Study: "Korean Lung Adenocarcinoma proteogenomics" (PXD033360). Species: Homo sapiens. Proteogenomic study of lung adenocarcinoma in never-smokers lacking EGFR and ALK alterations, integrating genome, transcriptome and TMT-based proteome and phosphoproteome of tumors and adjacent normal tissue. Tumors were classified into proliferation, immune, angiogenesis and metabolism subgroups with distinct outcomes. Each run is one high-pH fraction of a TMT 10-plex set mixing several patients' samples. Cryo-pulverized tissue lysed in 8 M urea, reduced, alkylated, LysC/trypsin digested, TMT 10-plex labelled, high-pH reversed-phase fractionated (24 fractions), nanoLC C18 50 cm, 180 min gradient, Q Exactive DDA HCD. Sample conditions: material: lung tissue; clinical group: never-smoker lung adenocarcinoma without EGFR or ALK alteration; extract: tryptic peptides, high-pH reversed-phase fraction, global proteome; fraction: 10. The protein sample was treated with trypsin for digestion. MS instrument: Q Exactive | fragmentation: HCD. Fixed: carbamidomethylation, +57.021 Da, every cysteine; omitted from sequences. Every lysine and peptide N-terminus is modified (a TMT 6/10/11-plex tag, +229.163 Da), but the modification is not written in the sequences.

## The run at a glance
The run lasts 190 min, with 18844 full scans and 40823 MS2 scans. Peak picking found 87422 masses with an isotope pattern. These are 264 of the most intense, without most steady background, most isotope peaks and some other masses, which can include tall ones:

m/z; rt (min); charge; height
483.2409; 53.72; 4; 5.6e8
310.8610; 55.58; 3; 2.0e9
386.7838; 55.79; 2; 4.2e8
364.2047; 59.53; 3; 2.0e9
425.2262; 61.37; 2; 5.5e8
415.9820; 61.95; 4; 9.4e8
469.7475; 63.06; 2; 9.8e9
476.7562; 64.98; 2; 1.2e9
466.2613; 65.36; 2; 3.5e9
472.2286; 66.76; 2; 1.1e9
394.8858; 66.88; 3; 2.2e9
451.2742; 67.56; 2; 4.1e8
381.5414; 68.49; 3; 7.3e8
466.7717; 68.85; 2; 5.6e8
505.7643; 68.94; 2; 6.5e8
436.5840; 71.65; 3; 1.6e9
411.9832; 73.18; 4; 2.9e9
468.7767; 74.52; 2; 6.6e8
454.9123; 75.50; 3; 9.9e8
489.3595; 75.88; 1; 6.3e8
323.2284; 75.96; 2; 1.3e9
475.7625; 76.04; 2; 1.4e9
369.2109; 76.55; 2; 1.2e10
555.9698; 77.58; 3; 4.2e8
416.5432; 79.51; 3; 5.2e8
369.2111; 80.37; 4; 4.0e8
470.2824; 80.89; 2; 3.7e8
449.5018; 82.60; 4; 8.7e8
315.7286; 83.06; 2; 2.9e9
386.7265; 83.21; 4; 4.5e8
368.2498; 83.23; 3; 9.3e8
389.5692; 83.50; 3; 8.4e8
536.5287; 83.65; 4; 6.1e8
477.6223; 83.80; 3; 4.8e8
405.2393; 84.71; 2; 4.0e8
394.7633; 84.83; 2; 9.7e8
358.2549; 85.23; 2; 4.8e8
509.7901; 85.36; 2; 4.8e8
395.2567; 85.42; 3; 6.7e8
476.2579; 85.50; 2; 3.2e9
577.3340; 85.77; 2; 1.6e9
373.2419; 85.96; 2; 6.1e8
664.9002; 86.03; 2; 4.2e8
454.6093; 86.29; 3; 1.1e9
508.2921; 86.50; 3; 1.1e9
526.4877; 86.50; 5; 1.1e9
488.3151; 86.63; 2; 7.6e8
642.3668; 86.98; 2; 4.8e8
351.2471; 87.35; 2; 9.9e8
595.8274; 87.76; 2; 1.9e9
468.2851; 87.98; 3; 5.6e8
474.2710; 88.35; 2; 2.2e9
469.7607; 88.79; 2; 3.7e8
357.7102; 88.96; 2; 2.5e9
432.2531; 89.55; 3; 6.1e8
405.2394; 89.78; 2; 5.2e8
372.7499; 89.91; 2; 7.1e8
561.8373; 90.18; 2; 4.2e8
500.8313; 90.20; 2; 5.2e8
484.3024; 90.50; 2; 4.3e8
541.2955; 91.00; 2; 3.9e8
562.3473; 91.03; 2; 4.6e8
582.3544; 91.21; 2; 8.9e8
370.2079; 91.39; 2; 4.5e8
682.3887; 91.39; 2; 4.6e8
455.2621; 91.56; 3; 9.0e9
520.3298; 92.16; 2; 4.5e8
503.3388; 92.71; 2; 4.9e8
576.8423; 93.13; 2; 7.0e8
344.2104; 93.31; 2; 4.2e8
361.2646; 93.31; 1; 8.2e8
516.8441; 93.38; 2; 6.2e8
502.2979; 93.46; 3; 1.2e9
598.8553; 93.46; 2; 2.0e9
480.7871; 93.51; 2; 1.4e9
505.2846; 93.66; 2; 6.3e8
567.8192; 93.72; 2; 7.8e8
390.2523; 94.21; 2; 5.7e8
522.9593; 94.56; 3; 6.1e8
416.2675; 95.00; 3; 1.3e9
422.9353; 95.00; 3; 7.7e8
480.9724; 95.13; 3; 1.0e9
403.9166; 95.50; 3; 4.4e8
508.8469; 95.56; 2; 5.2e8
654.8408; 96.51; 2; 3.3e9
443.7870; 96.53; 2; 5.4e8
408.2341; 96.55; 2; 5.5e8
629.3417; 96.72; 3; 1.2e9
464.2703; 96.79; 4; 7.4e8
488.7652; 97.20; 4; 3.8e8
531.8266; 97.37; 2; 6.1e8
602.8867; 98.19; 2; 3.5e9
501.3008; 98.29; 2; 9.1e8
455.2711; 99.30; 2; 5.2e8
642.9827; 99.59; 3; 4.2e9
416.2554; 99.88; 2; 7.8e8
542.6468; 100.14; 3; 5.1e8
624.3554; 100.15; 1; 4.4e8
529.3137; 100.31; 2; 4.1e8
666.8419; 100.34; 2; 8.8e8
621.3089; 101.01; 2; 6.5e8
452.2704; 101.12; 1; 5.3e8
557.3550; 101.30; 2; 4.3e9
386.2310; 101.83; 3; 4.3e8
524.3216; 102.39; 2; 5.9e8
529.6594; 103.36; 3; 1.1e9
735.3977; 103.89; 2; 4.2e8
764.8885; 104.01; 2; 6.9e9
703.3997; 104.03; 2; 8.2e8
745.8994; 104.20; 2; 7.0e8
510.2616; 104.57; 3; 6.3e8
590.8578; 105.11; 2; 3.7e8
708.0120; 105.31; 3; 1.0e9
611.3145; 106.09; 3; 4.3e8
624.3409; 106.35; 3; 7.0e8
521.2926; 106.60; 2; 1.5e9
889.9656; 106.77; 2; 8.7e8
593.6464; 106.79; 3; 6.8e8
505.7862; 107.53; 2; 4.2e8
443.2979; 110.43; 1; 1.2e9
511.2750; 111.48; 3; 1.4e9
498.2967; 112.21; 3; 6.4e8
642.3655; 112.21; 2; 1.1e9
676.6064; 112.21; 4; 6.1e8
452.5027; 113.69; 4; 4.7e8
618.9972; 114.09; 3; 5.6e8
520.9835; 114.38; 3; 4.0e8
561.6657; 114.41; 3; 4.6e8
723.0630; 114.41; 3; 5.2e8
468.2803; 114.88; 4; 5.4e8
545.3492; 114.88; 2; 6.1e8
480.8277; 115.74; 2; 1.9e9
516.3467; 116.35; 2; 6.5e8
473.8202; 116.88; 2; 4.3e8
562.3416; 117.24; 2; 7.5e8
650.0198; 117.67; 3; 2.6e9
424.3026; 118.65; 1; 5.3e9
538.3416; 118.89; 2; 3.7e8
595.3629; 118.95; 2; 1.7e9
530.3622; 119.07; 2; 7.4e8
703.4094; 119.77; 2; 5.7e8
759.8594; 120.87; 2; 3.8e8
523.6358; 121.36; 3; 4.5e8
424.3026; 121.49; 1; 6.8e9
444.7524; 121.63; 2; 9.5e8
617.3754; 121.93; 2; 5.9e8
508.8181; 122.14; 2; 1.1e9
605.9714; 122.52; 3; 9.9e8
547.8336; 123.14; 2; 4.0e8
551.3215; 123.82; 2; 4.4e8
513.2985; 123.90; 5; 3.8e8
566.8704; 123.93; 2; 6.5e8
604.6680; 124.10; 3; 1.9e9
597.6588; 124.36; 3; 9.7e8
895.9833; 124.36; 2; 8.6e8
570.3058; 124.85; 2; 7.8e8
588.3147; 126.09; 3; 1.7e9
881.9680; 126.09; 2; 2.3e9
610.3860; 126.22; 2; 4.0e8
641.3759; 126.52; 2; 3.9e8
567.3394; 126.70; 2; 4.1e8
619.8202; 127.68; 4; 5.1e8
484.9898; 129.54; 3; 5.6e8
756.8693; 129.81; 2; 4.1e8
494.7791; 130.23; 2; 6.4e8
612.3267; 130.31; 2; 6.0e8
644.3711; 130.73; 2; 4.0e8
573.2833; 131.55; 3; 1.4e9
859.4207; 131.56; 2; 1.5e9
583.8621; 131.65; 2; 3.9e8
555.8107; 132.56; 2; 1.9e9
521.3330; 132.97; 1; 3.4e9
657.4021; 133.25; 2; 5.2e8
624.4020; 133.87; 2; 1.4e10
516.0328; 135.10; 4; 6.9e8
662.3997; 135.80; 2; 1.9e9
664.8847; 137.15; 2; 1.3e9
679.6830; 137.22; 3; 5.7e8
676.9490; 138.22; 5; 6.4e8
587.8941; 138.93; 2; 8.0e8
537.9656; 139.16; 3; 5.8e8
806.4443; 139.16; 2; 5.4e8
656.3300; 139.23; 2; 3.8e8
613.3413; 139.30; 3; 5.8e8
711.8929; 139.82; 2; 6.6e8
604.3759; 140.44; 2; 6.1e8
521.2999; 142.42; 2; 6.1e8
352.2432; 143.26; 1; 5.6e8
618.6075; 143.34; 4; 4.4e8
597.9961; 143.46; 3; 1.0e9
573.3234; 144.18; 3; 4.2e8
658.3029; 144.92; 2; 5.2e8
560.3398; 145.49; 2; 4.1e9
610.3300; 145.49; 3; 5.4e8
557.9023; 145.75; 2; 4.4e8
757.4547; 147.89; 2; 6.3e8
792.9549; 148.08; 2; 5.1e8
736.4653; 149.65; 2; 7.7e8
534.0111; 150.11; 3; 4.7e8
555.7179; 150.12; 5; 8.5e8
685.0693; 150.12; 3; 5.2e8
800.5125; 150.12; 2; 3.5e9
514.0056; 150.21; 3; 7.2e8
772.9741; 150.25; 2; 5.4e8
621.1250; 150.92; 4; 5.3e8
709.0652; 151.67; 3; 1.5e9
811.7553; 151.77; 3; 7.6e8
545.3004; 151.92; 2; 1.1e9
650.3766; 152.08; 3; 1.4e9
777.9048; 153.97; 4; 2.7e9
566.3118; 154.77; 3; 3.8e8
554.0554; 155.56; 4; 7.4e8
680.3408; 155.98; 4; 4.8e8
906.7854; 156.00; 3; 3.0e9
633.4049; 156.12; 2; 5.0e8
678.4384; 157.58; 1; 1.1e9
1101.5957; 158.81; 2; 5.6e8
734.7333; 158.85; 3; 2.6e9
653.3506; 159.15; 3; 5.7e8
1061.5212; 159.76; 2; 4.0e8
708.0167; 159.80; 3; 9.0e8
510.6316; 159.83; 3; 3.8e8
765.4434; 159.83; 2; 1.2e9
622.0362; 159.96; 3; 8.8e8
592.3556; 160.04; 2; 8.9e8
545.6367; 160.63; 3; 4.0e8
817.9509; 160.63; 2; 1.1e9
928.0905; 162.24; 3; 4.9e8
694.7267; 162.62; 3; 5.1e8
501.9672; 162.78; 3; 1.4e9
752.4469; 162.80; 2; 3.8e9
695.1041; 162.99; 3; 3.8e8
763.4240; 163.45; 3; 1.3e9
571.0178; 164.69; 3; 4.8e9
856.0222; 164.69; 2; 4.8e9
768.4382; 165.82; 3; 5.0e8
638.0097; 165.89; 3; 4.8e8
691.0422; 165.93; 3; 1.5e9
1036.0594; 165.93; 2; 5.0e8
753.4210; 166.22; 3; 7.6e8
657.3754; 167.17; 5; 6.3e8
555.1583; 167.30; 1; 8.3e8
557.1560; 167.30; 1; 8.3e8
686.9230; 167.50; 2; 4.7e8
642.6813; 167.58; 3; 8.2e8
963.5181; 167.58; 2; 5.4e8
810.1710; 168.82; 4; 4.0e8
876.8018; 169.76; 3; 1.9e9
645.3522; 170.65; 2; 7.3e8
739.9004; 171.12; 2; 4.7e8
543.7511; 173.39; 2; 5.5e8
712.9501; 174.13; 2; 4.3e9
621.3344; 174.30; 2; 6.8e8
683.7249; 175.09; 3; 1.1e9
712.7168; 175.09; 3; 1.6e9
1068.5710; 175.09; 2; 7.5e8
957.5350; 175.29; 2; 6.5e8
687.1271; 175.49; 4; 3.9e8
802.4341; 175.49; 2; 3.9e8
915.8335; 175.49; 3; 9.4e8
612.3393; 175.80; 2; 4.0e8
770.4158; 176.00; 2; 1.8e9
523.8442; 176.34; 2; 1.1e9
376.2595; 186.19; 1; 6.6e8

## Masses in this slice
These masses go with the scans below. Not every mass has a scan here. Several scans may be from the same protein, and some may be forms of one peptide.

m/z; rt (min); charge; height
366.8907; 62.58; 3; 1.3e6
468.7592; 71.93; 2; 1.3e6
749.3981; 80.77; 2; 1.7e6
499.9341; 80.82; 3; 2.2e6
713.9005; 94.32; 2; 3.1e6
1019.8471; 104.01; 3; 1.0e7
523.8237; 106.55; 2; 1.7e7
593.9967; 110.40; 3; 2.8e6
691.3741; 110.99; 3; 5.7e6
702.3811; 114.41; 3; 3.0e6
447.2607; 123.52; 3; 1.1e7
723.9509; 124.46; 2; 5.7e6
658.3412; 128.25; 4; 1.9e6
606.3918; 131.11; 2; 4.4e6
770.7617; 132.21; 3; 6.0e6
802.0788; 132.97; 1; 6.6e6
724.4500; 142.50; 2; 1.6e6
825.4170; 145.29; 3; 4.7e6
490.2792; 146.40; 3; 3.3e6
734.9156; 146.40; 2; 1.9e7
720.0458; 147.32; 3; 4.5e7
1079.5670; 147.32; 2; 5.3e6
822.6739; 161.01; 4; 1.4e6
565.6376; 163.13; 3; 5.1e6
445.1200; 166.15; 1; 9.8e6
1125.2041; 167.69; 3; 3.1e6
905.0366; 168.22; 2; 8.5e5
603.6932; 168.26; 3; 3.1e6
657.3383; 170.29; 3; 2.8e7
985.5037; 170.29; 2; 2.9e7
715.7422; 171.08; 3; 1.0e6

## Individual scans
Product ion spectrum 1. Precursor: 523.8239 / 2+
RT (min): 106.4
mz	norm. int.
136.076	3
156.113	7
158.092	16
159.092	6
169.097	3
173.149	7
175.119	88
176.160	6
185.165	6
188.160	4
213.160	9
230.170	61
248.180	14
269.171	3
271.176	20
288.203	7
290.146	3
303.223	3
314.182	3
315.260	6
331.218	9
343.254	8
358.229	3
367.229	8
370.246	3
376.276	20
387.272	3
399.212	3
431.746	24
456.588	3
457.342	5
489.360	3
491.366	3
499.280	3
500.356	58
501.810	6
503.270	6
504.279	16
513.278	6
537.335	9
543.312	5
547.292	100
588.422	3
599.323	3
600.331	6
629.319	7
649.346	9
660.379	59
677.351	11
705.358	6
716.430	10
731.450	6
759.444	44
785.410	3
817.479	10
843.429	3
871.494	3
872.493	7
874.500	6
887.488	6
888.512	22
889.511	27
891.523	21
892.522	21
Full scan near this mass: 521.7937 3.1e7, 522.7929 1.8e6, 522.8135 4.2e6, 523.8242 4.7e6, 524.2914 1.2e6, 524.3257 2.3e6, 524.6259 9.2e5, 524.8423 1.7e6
Identified fragments: 547.292 -> b3, 175.119 -> y1, 230.170 -> whole tag, 660.379 -> b4, 500.356 -> y4, 759.444 -> b5, 271.176 -> y2-NH3, 158.092 -> y1-NH3, 716.430 -> y6, 331.218 -> b1, 213.160 -> internal-IV, 288.203 -> y2, 731.450 -> a5, 185.165 -> internal-IV-CO, 303.223 -> a1, 387.272 -> y3, 370.246 -> y3-NH3
Interpretation: TTDIVIR
Confidence: 90%
Competing matches: TSEIVLR (5%)
More than one sequence is compatible with the scan.
Protein: (E3-independent) E2 ubiquitin-conjugating enzyme (UBE2O, Q9C0C9)

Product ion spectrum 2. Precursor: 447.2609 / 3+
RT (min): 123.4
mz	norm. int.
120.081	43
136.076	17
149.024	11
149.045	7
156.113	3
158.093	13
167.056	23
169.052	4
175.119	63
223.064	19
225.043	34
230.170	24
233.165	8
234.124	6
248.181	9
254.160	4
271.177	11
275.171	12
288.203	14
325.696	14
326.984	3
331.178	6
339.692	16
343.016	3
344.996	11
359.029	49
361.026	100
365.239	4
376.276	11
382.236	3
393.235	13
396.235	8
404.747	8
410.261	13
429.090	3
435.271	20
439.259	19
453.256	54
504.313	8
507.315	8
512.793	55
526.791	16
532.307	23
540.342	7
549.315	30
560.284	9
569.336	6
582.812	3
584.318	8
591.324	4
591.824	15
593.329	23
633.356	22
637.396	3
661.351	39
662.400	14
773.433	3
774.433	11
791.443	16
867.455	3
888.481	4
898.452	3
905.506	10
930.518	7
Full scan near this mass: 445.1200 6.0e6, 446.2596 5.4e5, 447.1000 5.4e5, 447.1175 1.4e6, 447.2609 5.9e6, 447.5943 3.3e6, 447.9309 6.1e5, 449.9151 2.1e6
Identified fragments: 175.119 -> y1, 453.256 -> b5²⁺, 120.081 -> immonium F, 661.351 -> b3-NH3, 549.315 -> y4, 230.170 -> whole tag, 532.307 -> b2-NH3, 435.271 -> y3, 136.076 -> immonium Y, 791.443 -> y6, 526.791 -> b6²⁺, 339.692 -> b3²⁺, 288.203 -> y2, 662.400 -> y5, 393.235 -> b1, 158.093 -> y1-NH3, 275.171 -> b2²⁺, 271.177 -> y2-NH3, 774.433 -> b4-NH3, 905.506 -> b5, 396.235 -> b4²⁺, 930.518 -> y7-NH3, 331.178 -> b3-NH3²⁺, 888.481 -> b5-NH3, 365.239 -> a1, 773.433 -> y6-H2O
Interpretation: YRELNFLR
Confidence: 99%
Protein: Peroxisomal acyl-coenzyme A oxidase 3 (ACOX3, O15254)

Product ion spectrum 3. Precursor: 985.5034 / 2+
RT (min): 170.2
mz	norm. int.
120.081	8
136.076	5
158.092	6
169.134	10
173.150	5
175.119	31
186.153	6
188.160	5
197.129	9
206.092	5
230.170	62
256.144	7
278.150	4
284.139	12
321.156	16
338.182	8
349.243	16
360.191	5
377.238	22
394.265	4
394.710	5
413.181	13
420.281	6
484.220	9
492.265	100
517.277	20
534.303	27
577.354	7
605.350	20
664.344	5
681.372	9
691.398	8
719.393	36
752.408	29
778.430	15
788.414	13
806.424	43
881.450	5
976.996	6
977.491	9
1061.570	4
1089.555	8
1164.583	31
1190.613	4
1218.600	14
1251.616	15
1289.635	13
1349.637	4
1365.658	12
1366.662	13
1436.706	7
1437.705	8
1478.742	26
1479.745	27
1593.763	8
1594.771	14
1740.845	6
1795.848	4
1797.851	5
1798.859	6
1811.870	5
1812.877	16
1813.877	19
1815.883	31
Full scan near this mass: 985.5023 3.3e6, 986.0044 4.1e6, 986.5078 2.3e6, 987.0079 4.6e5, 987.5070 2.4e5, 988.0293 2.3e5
Identified fragments: 492.265 -> b2, 230.170 -> whole tag, 806.424 -> b5, 719.393 -> b4, 1164.583 -> y9, 175.119 -> y1, 752.408 -> y6, 534.303 -> y4, 1479.745 -> y12 13C, 1478.742 -> y12, 377.238 -> b1, 517.277 -> y4-NH3, 605.350 -> b3, 349.243 -> a1, 321.156 -> y2-NH3, 1251.616 -> y10, 778.430 -> a5, 1218.600 -> b8, 1594.771 -> y13 13C, 1289.635 -> b9, 413.181 -> internal-PWE, 1366.662 -> y11 13C, 788.414 -> b5-H2O, 284.139 -> internal-PW, 1365.658 -> y11, 169.134 -> internal-PV-CO, 197.129 -> internal-PV, 681.372 -> y5, 484.220 -> internal-PWEA, 977.491 -> precursor-NH3²⁺ 13C, 120.081 -> immonium F, 1089.555 -> b7, 691.398 -> a4, 1593.763 -> y13, 338.182 -> y2, 1437.705 -> b10 13C, 1436.706 -> b10, 577.354 -> a3, 256.144 -> internal-PW-CO, 158.092 -> y1-NH3, 976.996 -> precursor-NH3²⁺, 360.191 -> internal-PVY, 881.450 -> y7, 136.076 -> immonium Y, 664.344 -> y5-NH3
Interpretation: FDLNSPWEAFPVYR
Confidence: 99%
Protein: NADH dehydrogenase [ubiquinone] iron-sulfur protein 3, mitochondrial (NDUFS3, O75489)

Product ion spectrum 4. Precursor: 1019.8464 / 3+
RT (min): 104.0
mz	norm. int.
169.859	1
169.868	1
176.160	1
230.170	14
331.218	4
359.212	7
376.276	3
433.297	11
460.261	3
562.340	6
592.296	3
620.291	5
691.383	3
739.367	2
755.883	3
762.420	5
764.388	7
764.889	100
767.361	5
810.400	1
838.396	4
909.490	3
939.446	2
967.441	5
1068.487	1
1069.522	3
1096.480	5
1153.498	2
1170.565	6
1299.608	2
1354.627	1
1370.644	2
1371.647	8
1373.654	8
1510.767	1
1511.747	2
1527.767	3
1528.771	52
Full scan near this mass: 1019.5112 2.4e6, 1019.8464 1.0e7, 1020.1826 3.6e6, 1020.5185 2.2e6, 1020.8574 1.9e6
Identified fragments: no ion series assigned
Interpretation: no peptide assigned

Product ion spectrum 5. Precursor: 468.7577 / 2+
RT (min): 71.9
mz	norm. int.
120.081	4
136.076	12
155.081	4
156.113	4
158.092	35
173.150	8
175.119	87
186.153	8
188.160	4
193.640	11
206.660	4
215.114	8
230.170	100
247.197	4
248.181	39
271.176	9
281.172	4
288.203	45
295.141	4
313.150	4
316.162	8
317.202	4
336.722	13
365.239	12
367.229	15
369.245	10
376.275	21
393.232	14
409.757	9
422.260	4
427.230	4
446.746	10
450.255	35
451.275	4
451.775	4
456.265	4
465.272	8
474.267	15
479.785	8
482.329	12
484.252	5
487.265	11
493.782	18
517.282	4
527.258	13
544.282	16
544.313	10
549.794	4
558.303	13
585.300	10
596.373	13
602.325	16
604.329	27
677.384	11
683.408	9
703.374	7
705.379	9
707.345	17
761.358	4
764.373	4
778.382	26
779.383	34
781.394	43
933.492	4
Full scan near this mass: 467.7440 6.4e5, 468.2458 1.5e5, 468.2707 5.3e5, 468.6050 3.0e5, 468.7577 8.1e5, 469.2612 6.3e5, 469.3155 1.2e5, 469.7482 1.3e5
Identified fragments: 230.170 -> whole tag, 175.119 -> y1, 158.092 -> y1-NH3, 450.255 -> b2, 604.329 -> b4, 544.282 -> y6, 393.232 -> b1, 527.258 -> y6-NH3, 365.239 -> a1, 136.076 -> immonium Y, 677.384 -> a5, 487.265 -> y5, 705.379 -> b5, 316.162 -> y3-NH3, 215.114 -> y2-NH3, 313.150 -> internal-GPGT, 422.260 -> a2
Interpretation: YGPGTGR
Confidence: 75%
Protein: Lysyl oxidase homolog 3 (LOXL3, P58215), if the peptide is right

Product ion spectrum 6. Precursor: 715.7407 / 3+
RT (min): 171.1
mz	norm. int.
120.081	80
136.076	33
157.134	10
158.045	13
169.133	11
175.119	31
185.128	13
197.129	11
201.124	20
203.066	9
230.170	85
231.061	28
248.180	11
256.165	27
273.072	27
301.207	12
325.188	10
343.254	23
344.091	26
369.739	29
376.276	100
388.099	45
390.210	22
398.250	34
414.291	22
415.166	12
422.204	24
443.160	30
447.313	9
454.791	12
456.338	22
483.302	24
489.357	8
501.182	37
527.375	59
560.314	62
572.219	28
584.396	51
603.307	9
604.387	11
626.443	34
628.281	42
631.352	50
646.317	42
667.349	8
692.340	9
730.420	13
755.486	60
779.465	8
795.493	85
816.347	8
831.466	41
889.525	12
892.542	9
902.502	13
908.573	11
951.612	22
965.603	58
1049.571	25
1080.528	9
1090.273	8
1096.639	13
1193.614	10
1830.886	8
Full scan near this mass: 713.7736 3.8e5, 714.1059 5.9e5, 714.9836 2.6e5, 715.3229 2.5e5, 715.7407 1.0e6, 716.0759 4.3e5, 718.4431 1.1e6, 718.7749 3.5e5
Identified fragments: 795.493 -> b7, 230.170 -> whole tag, 120.081 -> immonium F, 560.314 -> y5, 527.375 -> b3, 965.603 -> b9, 584.396 -> b4, 631.352 -> y6, 831.466 -> y8, 175.119 -> y1, 1049.571 -> y10, 343.254 -> b1, 456.338 -> b2, 390.210 -> y3, 1096.639 -> b10, 902.502 -> y9, 730.420 -> y7, 908.573 -> b8, 325.188 -> internal-PGGL, 667.349 -> y13-NH3²⁺
Interpretation: LLAGPGGLGMFATVAGISQR
Confidence: 99%
Protein: Transforming growth factor-beta receptor-associated protein 1 (TGFBRAP1, Q8WUH2)

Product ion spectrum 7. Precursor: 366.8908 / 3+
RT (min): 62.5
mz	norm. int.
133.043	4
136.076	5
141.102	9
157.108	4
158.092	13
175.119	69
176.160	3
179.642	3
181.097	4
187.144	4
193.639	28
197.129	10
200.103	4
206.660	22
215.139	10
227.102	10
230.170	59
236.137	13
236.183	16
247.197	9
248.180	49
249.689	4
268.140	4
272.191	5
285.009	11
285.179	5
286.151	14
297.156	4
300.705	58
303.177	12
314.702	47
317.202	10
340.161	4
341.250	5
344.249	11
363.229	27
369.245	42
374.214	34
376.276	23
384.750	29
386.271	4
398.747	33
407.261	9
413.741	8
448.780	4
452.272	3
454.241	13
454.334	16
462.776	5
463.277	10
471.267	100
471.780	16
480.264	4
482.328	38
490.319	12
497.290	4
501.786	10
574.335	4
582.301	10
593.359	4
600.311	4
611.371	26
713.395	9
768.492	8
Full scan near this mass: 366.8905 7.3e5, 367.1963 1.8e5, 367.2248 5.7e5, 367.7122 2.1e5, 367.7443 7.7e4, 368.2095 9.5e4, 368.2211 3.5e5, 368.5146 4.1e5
Identified fragments: 471.267 -> y4, 175.119 -> y1, 230.170 -> whole tag, 314.702 -> b3²⁺, 482.328 -> b2-NH3, 374.214 -> y3, 398.747 -> b5²⁺, 193.639 -> b1²⁺, 363.229 -> b4²⁺, 611.371 -> b3-NH3, 286.151 -> y2-NH3, 158.092 -> y1-NH3, 454.241 -> y4-NH3, 236.137 -> y4²⁺, 303.177 -> y2, 227.102 -> internal-EP, 582.301 -> y5-H2O, 713.395 -> y6, 462.776 -> b6²⁺, 386.271 -> b1, 600.311 -> y5, 297.156 -> internal-PAQ, 200.103 -> internal-AQ, 157.108 -> y1-H2O
Interpretation: RLEPAQR
Confidence: 99%
Protein: Zinc finger protein 3 (ZNF3, P17036)

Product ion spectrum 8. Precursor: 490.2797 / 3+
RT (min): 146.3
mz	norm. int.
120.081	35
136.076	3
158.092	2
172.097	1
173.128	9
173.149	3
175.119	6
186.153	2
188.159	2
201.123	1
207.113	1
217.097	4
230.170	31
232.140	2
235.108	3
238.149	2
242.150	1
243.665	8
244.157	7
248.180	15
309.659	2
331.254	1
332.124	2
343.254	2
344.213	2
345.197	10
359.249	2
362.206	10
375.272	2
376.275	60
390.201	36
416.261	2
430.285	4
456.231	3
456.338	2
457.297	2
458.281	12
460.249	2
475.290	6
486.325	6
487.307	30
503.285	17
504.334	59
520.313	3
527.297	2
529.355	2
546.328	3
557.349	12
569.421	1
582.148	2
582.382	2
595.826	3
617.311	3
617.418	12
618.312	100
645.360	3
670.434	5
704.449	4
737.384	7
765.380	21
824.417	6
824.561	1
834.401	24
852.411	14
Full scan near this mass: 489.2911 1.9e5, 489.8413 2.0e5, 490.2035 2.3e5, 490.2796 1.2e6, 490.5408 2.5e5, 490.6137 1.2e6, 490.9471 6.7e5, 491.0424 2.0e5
Identified fragments: 618.312 -> b3, 376.275 -> y1, 504.334 -> y2, 390.201 -> b1, 120.081 -> immonium F, 230.170 -> whole tag, 487.307 -> y2-NH3, 834.401 -> b5-H2O, 765.380 -> b4, 503.285 -> b2, 852.411 -> b5, 617.418 -> y3, 362.206 -> a1, 173.128 -> internal-SL-CO, 737.384 -> a4, 244.157 -> y2-NH3²⁺, 824.417 -> a5, 486.325 -> y2-H2O, 475.290 -> a2, 704.449 -> y4, 217.097 -> internal-FS-H2O, 235.108 -> internal-FS, 359.249 -> y1-NH3, 344.213 -> y4-NH3²⁺, 207.113 -> internal-FS-CO, 201.123 -> internal-SL, 242.150 -> internal-LQ
Interpretation: CLDFSLQK
Confidence: 99%
Protein: T-complex protein 1 subunit alpha (TCP1, P17987)

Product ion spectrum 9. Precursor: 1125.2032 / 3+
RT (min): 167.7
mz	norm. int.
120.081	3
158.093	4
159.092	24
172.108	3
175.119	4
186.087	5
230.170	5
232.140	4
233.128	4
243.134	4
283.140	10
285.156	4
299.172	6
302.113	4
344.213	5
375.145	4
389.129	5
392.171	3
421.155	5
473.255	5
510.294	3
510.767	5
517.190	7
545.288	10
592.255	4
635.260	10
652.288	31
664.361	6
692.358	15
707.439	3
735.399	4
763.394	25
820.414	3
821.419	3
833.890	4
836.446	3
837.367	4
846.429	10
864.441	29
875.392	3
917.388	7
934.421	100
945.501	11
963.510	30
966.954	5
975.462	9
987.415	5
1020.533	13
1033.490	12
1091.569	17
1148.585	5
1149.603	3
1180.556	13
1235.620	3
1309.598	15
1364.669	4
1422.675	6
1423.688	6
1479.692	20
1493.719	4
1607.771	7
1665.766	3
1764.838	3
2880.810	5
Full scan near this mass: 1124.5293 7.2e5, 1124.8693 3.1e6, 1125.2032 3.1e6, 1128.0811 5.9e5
Identified fragments: 934.421 -> y8, 652.288 -> y5, 963.510 -> b7, 864.441 -> b6, 763.394 -> b5, 159.092 -> immonium W, 1479.692 -> b13, 1091.569 -> b9, 1309.598 -> y11, 692.358 -> b4, 1180.556 -> y10, 1020.533 -> b8, 1033.490 -> y9, 945.501 -> b7-H2O, 846.429 -> b6-H2O, 283.140 -> internal-PGQ, 635.260 -> y5-NH3, 545.288 -> b3, 917.388 -> y8-NH3, 1607.771 -> y14, 299.172 -> internal-NAI, 1423.688 -> y12 13C, 1422.675 -> y12, 664.361 -> a4, 1148.585 -> b10, 389.129 -> internal-GSED, 186.087 -> internal-NA, 421.155 -> internal-PYC, 344.213 -> b1, 230.170 -> whole tag, 837.367 -> y7, 735.399 -> a5, 175.119 -> y1, 1493.719 -> y13, 158.093 -> y1-NH3, 232.140 -> y2, 375.145 -> y3-NH3, 285.156 -> internal-VNA, 243.134 -> internal-IE, 1364.669 -> b12, 302.113 -> internal-DW, 1764.838 -> b15, 392.171 -> y3, 1665.766 -> b14, 836.446 -> a6, 1235.620 -> b11, 120.081 -> immonium F
Interpretation: NSNFATVGAGSEDWVNAIEFVPGQPYCGR as its M+2 isotope
Confidence: 99%
Protein: E3 ubiquitin-protein ligase makorin-1 (MKRN1, Q9UHC7)

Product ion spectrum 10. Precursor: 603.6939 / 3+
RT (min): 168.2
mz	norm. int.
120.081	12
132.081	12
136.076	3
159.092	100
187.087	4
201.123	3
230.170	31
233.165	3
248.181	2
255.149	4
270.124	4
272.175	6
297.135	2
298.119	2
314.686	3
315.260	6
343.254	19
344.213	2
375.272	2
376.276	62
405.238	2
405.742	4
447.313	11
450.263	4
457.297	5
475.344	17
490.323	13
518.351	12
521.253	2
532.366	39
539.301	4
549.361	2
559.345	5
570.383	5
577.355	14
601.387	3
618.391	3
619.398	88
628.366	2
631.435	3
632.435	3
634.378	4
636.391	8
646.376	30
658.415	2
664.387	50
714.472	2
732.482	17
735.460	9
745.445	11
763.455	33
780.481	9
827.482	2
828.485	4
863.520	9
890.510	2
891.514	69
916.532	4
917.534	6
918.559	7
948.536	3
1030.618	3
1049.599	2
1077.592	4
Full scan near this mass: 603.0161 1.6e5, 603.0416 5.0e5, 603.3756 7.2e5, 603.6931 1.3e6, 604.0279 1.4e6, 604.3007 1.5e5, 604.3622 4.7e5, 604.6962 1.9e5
Identified fragments: 159.092 -> immonium W, 619.398 -> y4, 891.514 -> b6, 376.276 -> y1, 664.387 -> b4, 532.366 -> y3, 763.455 -> b5, 230.170 -> whole tag, 646.376 -> b4-H2O, 343.254 -> b1, 732.482 -> y5, 475.344 -> y2, 577.355 -> b3, 490.323 -> b2, 120.081 -> immonium F, 745.445 -> b5-H2O, 735.460 -> a5, 863.520 -> a6, 636.391 -> a4, 918.559 -> y6, 315.260 -> a1, 559.345 -> b3-H2O, 1077.592 -> b7, 601.387 -> y4-H2O, 201.123 -> internal-LS, 1049.599 -> a7, 549.361 -> a3, 714.472 -> y5-H2O
Interpretation: IFSSVQWLSGVK
Confidence: 99%
Protein: (E3-independent) E2 ubiquitin-conjugating enzyme (UBE2O, Q9C0C9)

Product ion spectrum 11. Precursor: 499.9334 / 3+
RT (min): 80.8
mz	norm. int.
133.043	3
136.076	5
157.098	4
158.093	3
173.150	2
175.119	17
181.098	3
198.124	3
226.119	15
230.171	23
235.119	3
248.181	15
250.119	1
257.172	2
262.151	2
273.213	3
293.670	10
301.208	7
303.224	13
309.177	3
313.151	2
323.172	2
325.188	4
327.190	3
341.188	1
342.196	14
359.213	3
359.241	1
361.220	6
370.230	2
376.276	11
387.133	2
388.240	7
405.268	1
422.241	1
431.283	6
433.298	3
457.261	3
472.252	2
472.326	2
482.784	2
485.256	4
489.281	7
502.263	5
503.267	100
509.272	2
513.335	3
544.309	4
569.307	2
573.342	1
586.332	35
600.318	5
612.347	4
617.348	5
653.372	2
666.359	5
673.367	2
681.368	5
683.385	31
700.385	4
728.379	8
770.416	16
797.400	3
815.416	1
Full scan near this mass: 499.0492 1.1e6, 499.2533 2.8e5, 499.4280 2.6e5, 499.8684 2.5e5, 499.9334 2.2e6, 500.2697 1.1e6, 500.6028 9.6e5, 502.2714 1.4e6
Identified fragments: 503.267 -> b3, 586.332 -> y5, 683.385 -> y6, 230.171 -> whole tag, 175.119 -> y1, 770.416 -> y7, 226.119 -> internal-PQ, 342.196 -> y6²⁺, 293.670 -> y5²⁺, 728.379 -> b5, 388.240 -> b2, 301.208 -> b1, 489.281 -> y4, 361.220 -> y3, 666.359 -> y6-NH3, 600.318 -> b4, 700.385 -> a5, 325.188 -> internal-PQV, 485.256 -> b3-H2O, 158.093 -> y1-NH3, 273.213 -> a1, 797.400 -> b6-H2O, 198.124 -> internal-PQ-CO, 323.172 -> internal-PPQ, 472.252 -> y4-NH3, 509.272 -> internal-PPQVS, 370.230 -> b2-H2O, 569.307 -> y5-NH3, 313.151 -> internal-PQS, 262.151 -> y2, 422.241 -> internal-PPQV, 815.416 -> b6
Interpretation: ASDPQSPPQVSR
Confidence: 99%
Protein: Serine/threonine-protein kinase TAO1 (TAOK1, Q7L7X3)

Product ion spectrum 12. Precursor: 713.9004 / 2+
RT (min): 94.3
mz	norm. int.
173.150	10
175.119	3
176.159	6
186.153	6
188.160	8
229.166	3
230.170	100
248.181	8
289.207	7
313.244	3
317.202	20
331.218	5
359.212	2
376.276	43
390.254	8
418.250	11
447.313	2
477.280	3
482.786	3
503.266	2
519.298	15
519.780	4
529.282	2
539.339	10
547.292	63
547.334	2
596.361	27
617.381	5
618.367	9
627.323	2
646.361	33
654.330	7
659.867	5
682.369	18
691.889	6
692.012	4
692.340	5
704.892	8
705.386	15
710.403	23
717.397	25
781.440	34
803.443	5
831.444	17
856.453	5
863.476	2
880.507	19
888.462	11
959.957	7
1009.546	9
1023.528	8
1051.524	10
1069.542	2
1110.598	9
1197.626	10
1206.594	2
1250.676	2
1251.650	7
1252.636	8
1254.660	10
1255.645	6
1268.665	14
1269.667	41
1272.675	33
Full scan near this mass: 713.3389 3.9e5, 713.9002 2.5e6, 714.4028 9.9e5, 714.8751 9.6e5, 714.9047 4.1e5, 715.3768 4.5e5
Identified fragments: 230.170 -> whole tag, 547.292 -> b3, 376.276 -> y1, 781.440 -> y5, 646.361 -> b4, 596.361 -> y3, 717.397 -> b5, 710.403 -> y4, 317.202 -> b1, 880.507 -> y6, 831.444 -> b6, 519.298 -> a3, 705.386 -> precursor-NH3²⁺, 888.462 -> b7, 418.250 -> b2, 539.339 -> y2, 1051.524 -> b8, 618.367 -> a4, 1009.546 -> y7, 1110.598 -> y8, 704.892 -> precursor-H2O²⁺, 390.254 -> a2, 1023.528 -> a8, 289.207 -> a1, 803.443 -> a6, 529.282 -> b3-H2O, 863.476 -> y6-NH3
Interpretation: STEVANGYK
Confidence: 99%
Protein: Transforming growth factor-beta receptor-associated protein 1 (TGFBRAP1, Q8WUH2)

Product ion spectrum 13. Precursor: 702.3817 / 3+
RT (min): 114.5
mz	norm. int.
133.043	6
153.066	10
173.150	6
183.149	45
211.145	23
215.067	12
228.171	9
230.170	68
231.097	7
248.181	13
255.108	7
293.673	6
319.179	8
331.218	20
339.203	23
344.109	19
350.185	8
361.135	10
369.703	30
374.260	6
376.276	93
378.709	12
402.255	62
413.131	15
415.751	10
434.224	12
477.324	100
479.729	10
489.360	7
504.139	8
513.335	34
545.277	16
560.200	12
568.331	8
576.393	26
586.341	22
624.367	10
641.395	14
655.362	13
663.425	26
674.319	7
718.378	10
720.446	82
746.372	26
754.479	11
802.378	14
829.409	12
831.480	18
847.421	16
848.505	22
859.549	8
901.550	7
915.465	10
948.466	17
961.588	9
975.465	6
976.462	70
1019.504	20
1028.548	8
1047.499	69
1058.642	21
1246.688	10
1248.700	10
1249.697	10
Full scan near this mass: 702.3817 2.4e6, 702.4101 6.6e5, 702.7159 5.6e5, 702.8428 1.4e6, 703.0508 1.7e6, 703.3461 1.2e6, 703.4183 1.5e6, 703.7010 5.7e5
Identified fragments: 477.324 -> y2, 376.276 -> y1, 720.446 -> y5, 976.462 -> b7, 1047.499 -> b8, 230.170 -> whole tag, 402.255 -> b2, 183.149 -> internal-PL-CO, 746.372 -> b5, 663.425 -> y4, 576.393 -> y3, 211.145 -> internal-PL, 339.203 -> internal-PLQ, 586.341 -> b4, 848.505 -> y6, 1058.642 -> y8, 1019.504 -> a8, 331.218 -> b1, 831.480 -> y6-NH3, 948.466 -> a7, 847.421 -> b6, 829.409 -> b6-H2O, 415.751 -> y6-H2O²⁺, 718.378 -> a5, 961.588 -> y7, 568.331 -> b4-H2O, 231.097 -> internal-TE, 133.043 -> immonium C(cam), 374.260 -> a2
Interpretation: TAPSCTEAPLQGSVTK
Confidence: 99%
Protein: E3 ubiquitin-protein ligase makorin-1 (MKRN1, Q9UHC7)

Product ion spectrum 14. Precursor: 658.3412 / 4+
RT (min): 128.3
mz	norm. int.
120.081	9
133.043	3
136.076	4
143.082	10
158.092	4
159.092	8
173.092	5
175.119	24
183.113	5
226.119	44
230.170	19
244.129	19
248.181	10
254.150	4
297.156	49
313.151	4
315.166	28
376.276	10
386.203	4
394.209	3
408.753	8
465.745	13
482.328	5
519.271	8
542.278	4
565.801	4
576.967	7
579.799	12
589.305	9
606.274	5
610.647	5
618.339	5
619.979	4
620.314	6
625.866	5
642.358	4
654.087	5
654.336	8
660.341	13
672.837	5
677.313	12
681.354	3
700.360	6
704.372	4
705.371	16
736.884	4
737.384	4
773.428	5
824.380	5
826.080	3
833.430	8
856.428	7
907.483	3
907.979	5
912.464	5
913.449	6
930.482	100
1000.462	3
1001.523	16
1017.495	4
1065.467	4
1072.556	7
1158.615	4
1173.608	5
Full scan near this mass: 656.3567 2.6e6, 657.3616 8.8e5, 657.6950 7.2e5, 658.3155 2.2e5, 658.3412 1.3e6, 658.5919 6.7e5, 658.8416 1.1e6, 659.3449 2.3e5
Identified fragments: 175.119 -> y1, 230.170 -> whole tag, 660.341 -> y6, 579.799 -> b7²⁺, 589.305 -> y5, 159.092 -> immonium W, 654.336 -> precursor-NH3⁴⁺ 13C, 856.428 -> b11-NH3²⁺, 576.967 -> b11³⁺, 620.314 -> b12³⁺ 13C, 700.360 -> b15³⁺, 913.449 -> y15-H2O²⁺, 482.328 -> b2-NH3, 1173.608 -> y10, 654.087 -> precursor-NH3⁴⁺, 773.428 -> y7, 672.837 -> b8²⁺, 737.384 -> y12²⁺ 13C, 1017.495 -> y9, 619.979 -> b12³⁺, 736.884 -> y12²⁺, 158.092 -> y1-NH3, 642.358 -> b3-NH3, 1000.462 -> y9-NH3, 681.354 -> b14³⁺, 133.043 -> immonium C(cam)
Interpretation: RLCQENQWLRDELAGTQQR
Confidence: 99%
Protein: Kinesin light chain 4 (KLC4, Q9NSK0)

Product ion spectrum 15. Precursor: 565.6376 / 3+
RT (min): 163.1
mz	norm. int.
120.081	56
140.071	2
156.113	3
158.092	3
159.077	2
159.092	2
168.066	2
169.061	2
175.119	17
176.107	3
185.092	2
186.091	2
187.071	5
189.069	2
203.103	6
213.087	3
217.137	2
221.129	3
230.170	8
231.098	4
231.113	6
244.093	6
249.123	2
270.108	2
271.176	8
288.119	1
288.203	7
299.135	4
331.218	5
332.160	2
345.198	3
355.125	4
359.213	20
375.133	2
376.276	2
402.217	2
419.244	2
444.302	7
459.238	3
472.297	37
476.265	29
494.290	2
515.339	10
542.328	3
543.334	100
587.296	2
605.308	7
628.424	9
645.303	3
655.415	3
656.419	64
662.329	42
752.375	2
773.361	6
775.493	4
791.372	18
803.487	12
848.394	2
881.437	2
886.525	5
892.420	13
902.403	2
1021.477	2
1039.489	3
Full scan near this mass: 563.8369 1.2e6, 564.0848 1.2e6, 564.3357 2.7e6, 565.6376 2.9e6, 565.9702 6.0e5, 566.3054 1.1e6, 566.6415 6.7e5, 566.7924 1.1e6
Identified fragments: 543.334 -> b3, 656.419 -> b4, 120.081 -> immonium F, 662.329 -> y6, 472.297 -> b2, 476.265 -> y4, 359.213 -> b1, 791.372 -> y7, 175.119 -> y1, 892.420 -> y8, 803.487 -> b5, 515.339 -> a3, 628.424 -> a4, 230.170 -> whole tag, 271.176 -> y2-NH3, 288.203 -> y2, 605.308 -> y5, 444.302 -> a2, 203.103 -> internal-TE-CO, 773.361 -> y7-H2O, 231.113 -> internal-FT-H2O, 244.093 -> internal-GEG, 187.071 -> internal-EG, 886.525 -> b6-H2O, 331.218 -> a1, 231.098 -> internal-TE, 775.493 -> a5, 158.092 -> y1-NH3, 645.303 -> y6-NH3, 221.129 -> internal-FT-CO, 459.238 -> y4-NH3, 1039.489 -> y9, 213.087 -> internal-TE-H2O, 419.244 -> y3, 189.069 -> internal-GM, 1021.477 -> y9-H2O, 169.061 -> internal-EG-H2O, 249.123 -> internal-FT, 159.077 -> internal-EG-CO, 402.217 -> y3-NH3, 587.296 -> y5-H2O, 375.133 -> internal-GEGM, 270.108 -> internal-TEG-H2O, 288.119 -> internal-TEG
Interpretation: ELALFTEGEGMLR
Confidence: 99%
Protein: Peroxisomal acyl-coenzyme A oxidase 3 (ACOX3, O15254)

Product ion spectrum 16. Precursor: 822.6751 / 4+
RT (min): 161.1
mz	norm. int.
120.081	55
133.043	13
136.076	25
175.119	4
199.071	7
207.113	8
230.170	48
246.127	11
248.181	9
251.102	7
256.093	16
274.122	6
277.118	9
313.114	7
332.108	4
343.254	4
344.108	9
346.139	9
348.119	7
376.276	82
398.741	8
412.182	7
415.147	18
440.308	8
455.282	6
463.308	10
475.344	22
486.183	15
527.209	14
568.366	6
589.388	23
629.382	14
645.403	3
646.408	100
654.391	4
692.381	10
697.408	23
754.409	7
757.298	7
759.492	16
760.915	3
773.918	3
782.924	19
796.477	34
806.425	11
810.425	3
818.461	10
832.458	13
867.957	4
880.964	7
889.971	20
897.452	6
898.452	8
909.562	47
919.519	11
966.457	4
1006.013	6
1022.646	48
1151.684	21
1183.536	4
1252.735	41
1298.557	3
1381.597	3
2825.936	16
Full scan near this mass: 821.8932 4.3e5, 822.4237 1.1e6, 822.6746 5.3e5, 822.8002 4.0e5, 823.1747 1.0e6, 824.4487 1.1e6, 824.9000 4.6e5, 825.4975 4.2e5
Identified fragments: 646.408 -> y4, 376.276 -> y1, 120.081 -> immonium F, 230.170 -> whole tag, 1022.646 -> b7, 909.562 -> b6, 796.477 -> b5, 136.076 -> immonium Y, 697.408 -> b4, 589.388 -> y3, 475.344 -> y2, 1151.684 -> b8, 759.492 -> y5, 629.382 -> y4-NH3, 133.043 -> immonium C(cam), 246.127 -> internal-CI-CO, 919.519 -> y6, 277.118 -> internal-FE, 440.308 -> b2, 251.102 -> internal-YS, 274.122 -> internal-CI, 568.366 -> b3
Interpretation: PIQEVLIEM(ox)TDGGVDYSFECIGNVK
Confidence: 90%
Protein: Alcohol dehydrogenase class-3 (ADH5, P11766)

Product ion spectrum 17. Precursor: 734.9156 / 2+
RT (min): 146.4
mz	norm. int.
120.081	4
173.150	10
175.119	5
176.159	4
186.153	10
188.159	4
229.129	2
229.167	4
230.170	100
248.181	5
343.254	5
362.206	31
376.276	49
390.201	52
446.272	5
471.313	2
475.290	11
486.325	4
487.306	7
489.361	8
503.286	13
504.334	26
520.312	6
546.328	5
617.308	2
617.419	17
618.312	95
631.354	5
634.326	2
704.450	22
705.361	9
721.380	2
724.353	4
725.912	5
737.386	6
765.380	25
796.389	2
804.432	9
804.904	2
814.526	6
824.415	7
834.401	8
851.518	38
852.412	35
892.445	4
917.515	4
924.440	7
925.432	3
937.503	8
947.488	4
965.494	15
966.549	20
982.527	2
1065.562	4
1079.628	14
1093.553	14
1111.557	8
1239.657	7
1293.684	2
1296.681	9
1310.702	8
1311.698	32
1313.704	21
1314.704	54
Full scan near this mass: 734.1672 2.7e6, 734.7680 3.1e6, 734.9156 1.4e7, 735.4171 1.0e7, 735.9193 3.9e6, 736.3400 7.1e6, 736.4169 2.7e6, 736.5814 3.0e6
The same neutral mass as scan 8, in a different charge state and at about the same time. Recurring here: scan 8's b2, b3, b4, b5, y1, y2, y3 and y4.
Identified fragments: 230.170 -> whole tag, 618.312 -> b3, 390.201 -> b1, 376.276 -> y1, 851.518 -> y5, 852.412 -> b5, 362.206 -> a1, 504.334 -> y2, 765.380 -> b4, 704.450 -> y4, 966.549 -> y6, 617.419 -> y3, 965.494 -> b6, 1079.628 -> y7, 1093.553 -> b7, 503.286 -> b2, 475.290 -> a2, 834.401 -> b5-H2O, 937.503 -> a6, 824.415 -> a5, 487.306 -> y2-NH3, 737.386 -> a4, 725.912 -> precursor-H2O²⁺, 947.488 -> b6-H2O, 120.081 -> immonium F, 1065.562 -> a7, 486.325 -> y2-H2O
Interpretation: CLDFSLQK
Confidence: 99%
Protein: T-complex protein 1 subunit alpha (TCP1, P17987)

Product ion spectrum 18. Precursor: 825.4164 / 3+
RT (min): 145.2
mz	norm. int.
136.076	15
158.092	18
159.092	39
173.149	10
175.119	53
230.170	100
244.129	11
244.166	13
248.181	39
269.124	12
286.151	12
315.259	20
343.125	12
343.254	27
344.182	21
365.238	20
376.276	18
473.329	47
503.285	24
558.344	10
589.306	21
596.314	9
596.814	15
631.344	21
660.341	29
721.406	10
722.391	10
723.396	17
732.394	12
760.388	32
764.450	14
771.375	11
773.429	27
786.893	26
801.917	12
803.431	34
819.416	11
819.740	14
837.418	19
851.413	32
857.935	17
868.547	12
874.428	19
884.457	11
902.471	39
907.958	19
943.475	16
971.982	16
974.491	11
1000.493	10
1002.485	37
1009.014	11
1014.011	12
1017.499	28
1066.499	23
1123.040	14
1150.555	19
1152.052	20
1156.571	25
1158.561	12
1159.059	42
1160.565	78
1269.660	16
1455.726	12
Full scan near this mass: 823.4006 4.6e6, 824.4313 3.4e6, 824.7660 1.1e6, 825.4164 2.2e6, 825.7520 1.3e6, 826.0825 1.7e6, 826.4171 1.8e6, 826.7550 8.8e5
Compared with scan 14, the neutral mass is about 156.11 Da lighter. Shared peaks include that scan's y1, y5, y6, y7 and y9.
Identified fragments: 230.170 -> whole tag, 175.119 -> y1, 902.471 -> y8, 159.092 -> immonium W, 1002.485 -> b6, 851.413 -> b11²⁺, 760.388 -> b4, 660.341 -> y6, 1017.499 -> y9, 773.429 -> y7, 343.254 -> b1, 786.893 -> b10²⁺, 1156.571 -> y10-NH3, 503.285 -> b2, 1066.499 -> y17²⁺, 589.306 -> y5, 631.344 -> b3, 315.259 -> a1, 907.958 -> b12²⁺, 874.428 -> b5, 158.092 -> y1-NH3, 857.935 -> y14²⁺, 943.475 -> b13²⁺, 971.982 -> b14²⁺, 1269.660 -> y11-NH3, 819.740 -> precursor-NH3³⁺, 286.151 -> y2-NH3, 1455.726 -> y12-NH3, 732.394 -> a4, 884.457 -> y8-H2O, 819.416 -> precursor-H2O³⁺, 974.491 -> a6
Interpretation: LCQENQWLRDELAGTQQR
Confidence: 99%
Protein: Kinesin light chain 4 (KLC4, Q9NSK0)

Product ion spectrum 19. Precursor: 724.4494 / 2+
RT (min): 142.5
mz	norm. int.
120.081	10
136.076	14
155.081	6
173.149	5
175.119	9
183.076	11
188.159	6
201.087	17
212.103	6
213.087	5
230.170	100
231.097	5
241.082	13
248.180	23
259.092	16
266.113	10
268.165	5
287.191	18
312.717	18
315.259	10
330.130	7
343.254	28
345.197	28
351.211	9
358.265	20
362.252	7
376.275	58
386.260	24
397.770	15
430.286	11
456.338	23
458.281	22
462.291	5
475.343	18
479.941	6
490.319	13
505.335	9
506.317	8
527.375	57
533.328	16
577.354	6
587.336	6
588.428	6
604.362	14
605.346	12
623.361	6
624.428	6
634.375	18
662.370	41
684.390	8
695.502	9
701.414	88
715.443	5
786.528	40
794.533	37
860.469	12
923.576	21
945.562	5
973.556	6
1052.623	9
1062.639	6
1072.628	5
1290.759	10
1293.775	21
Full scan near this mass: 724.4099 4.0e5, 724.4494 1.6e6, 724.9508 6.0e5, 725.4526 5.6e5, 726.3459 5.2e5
Identified fragments: 230.170 -> whole tag, 376.275 -> y1, 662.370 -> b4, 786.528 -> y5, 386.260 -> b2, 358.265 -> a2, 287.191 -> b1, 634.375 -> a4, 475.343 -> y2, 533.328 -> b3, 860.469 -> b6, 120.081 -> immonium F, 505.335 -> a3, 588.428 -> y3, 1062.639 -> y7, 973.556 -> b7, 945.562 -> a7, 1072.628 -> b8, 715.443 -> precursor-H2O²⁺
Interpretation: GVFEPTIVK
Confidence: 99%
Protein: T-complex protein 1 subunit alpha (TCP1, P17987)

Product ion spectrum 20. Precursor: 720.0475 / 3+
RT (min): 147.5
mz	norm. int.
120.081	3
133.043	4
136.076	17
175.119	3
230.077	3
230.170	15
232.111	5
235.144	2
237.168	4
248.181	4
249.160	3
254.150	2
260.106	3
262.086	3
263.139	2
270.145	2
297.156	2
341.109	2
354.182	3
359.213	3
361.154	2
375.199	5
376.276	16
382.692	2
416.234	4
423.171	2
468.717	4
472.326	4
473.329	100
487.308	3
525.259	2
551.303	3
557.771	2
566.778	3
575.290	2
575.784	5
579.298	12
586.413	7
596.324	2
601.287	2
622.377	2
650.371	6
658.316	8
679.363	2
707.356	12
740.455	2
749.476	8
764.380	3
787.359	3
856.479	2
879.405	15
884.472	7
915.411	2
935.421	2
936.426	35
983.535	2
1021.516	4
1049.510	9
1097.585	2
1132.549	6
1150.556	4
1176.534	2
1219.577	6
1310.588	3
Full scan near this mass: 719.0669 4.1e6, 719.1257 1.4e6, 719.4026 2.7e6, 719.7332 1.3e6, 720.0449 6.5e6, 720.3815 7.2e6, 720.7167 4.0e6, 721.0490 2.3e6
Identified fragments: 473.329 -> y2, 936.426 -> b7, 136.076 -> immonium Y, 376.276 -> y1, 230.170 -> whole tag, 879.405 -> b6, 707.356 -> b4, 579.298 -> b3, 1049.510 -> b8, 749.476 -> y4, 586.413 -> y3, 1132.549 -> b9-H2O, 232.111 -> internal-CV-CO, 1021.516 -> a8, 133.043 -> immonium C(cam), 237.168 -> y2²⁺, 1150.556 -> b9, 416.234 -> b2, 260.106 -> internal-CV, 551.303 -> a3, 764.380 -> b5, 230.077 -> internal-GDG, 1310.588 -> b10, 359.213 -> b1, 262.086 -> internal-TC, 235.144 -> internal-VY-CO, 361.154 -> internal-TCV, 679.363 -> a4, 423.171 -> internal-CVY, 263.139 -> internal-VY
Interpretation: EGYQGDGLTCVYIPK
Confidence: 99%
Protein: Nephronectin (NPNT, Q6UXI9)

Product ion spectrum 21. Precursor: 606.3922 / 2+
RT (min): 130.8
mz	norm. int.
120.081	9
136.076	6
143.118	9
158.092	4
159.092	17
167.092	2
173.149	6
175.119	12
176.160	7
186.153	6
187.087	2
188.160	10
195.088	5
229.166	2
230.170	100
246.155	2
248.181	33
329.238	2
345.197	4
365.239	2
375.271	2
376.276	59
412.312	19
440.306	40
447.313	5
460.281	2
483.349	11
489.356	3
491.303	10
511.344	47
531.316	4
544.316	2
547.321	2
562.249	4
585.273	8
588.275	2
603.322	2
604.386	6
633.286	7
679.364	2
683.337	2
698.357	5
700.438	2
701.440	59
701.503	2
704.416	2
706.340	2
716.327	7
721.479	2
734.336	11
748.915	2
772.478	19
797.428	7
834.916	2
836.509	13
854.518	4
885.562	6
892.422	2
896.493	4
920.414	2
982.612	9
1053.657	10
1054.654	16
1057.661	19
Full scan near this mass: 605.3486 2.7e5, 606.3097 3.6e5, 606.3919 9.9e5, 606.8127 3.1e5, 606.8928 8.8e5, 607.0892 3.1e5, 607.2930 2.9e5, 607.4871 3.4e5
Identified fragments: 230.170 -> whole tag, 701.440 -> y4, 376.276 -> y1, 511.344 -> b3, 440.306 -> b2, 412.312 -> a2, 772.478 -> y5, 836.509 -> b6, 483.349 -> a3, 491.303 -> y2, 885.562 -> y6, 604.386 -> y3, 721.479 -> b5
Interpretation: PLAPLDK
Confidence: 99%
Protein: Alcohol dehydrogenase class-3 (ADH5, P11766)

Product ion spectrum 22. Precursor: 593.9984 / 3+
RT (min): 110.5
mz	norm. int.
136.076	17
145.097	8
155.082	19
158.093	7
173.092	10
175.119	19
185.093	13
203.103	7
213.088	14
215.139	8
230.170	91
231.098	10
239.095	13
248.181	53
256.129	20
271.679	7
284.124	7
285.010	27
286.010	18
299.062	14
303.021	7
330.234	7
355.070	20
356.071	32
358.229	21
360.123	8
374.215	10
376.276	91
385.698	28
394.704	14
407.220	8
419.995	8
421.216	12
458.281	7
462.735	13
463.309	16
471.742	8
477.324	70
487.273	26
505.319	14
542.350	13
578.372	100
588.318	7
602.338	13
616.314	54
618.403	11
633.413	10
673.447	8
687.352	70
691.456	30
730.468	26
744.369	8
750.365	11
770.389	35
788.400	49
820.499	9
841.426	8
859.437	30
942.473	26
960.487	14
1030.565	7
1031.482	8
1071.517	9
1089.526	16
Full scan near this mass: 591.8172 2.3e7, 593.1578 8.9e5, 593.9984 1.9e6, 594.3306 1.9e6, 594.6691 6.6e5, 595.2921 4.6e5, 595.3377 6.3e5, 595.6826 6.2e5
Identified fragments: 578.372 -> y3, 376.276 -> y1, 230.170 -> whole tag, 687.352 -> b4, 477.324 -> y2, 616.314 -> b3, 788.400 -> b5, 770.389 -> b5-H2O, 859.437 -> b6, 691.456 -> y4, 942.473 -> b7-H2O, 487.273 -> b2, 358.229 -> b1, 155.082 -> internal-AT-H2O, 1089.526 -> b8, 213.088 -> internal-TE-H2O, 960.487 -> b7, 185.093 -> internal-TT-H2O, 173.092 -> internal-AT, 231.098 -> internal-TE, 820.499 -> y5, 1071.517 -> b8-H2O, 841.426 -> b6-H2O, 673.447 -> y4-H2O, 215.139 -> internal-LT, 145.097 -> internal-AT-CO, 203.103 -> internal-TT, 330.234 -> a1, 588.318 -> precursor-NH3³⁺
Interpretation: QEEATATELTTK
Confidence: 99%
Protein: E3 ubiquitin-protein ligase makorin-1 (MKRN1, Q9UHC7) (or a close relative)

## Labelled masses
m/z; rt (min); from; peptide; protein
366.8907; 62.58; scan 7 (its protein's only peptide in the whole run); RLEPAQR; ZNF3 (rests on one peptide)
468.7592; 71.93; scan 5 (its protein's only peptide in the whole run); YGPGTGR (uncertain); LOXL3, if the peptide is right (rests on one peptide)
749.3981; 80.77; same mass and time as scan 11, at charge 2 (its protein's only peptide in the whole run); ASDPQSPPQVSR; TAOK1 (rests on one peptide)
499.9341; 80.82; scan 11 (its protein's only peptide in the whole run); ASDPQSPPQVSR; TAOK1 (rests on one peptide)
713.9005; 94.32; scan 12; STEVANGYK; TGFBRAP1
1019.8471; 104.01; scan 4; not assigned; -
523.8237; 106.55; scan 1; TTDIVIR; UBE2O
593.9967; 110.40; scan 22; QEEATATELTTK; MKRN1 (or a close relative)
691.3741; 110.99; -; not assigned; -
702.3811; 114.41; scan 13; TAPSCTEAPLQGSVTK; MKRN1
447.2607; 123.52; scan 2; YRELNFLR; ACOX3
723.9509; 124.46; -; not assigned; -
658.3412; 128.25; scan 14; RLCQENQWLRDELAGTQQR; KLC4
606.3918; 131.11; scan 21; PLAPLDK; ADH5
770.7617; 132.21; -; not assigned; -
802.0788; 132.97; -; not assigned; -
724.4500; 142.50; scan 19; GVFEPTIVK; TCP1
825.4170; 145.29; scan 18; LCQENQWLRDELAGTQQR; KLC4
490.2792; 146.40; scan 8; CLDFSLQK; TCP1
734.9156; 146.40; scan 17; CLDFSLQK; TCP1
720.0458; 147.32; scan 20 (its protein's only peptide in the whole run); EGYQGDGLTCVYIPK; NPNT (rests on one peptide)
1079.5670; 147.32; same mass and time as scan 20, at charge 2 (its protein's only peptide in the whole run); EGYQGDGLTCVYIPK; NPNT (rests on one peptide)
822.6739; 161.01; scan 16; PIQEVLIEM(ox)TDGGVDYSFECIGNVK; ADH5
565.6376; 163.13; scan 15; ELALFTEGEGMLR; ACOX3
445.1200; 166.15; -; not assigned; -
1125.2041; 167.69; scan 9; NSNFATVGAGSEDWVNAIEFVPGQPYCGR as its M+2 isotope; MKRN1
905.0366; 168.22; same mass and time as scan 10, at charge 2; IFSSVQWLSGVK; UBE2O
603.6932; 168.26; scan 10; IFSSVQWLSGVK; UBE2O
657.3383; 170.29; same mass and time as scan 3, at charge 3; FDLNSPWEAFPVYR; NDUFS3
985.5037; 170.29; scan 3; FDLNSPWEAFPVYR; NDUFS3
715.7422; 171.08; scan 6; LLAGPGGLGMFATVAGISQR; TGFBRAP1

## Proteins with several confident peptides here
- Scans 1 and 10: 2 peptides of (E3-independent) E2 ubiquitin-conjugating enzyme (UBE2O, Q9C0C9). These scans cover residues 272-283 and 655-661 of its 1292 residues.
- Scans 2 and 15: 2 peptides of Peroxisomal acyl-coenzyme A oxidase 3 (ACOX3, O15254). These scans cover residues 34-46 and 74-81 of its 700 residues.
- Scans 6 and 12: 2 peptides of Transforming growth factor-beta receptor-associated protein 1 (TGFBRAP1, Q8WUH2). These scans cover residues 222-241 and 437-445 of its 860 residues.
- Scans 8, 17 and 19: 2 peptides of T-complex protein 1 subunit alpha (TCP1, P17987). These scans cover residues 236-243 and 502-510 of its 556 residues.
- Scans 9, 13 and 22: 3 peptides of E3 ubiquitin-protein ligase makorin-1 (MKRN1, Q9UHC7). These scans cover residues 114-125 and 153-197 of its 482 residues. 1 of the peptides could also come from a close relative.
- Scans 14 and 18: 2 peptides of Kinesin light chain 4 (KLC4, Q9NSK0). These scans cover residues 111-129 of its 619 residues.
- Scans 16 and 21: 2 peptides of Alcohol dehydrogenase class-3 (ADH5, P11766). These scans cover residues 162-168 and 249-273 of its 374 residues.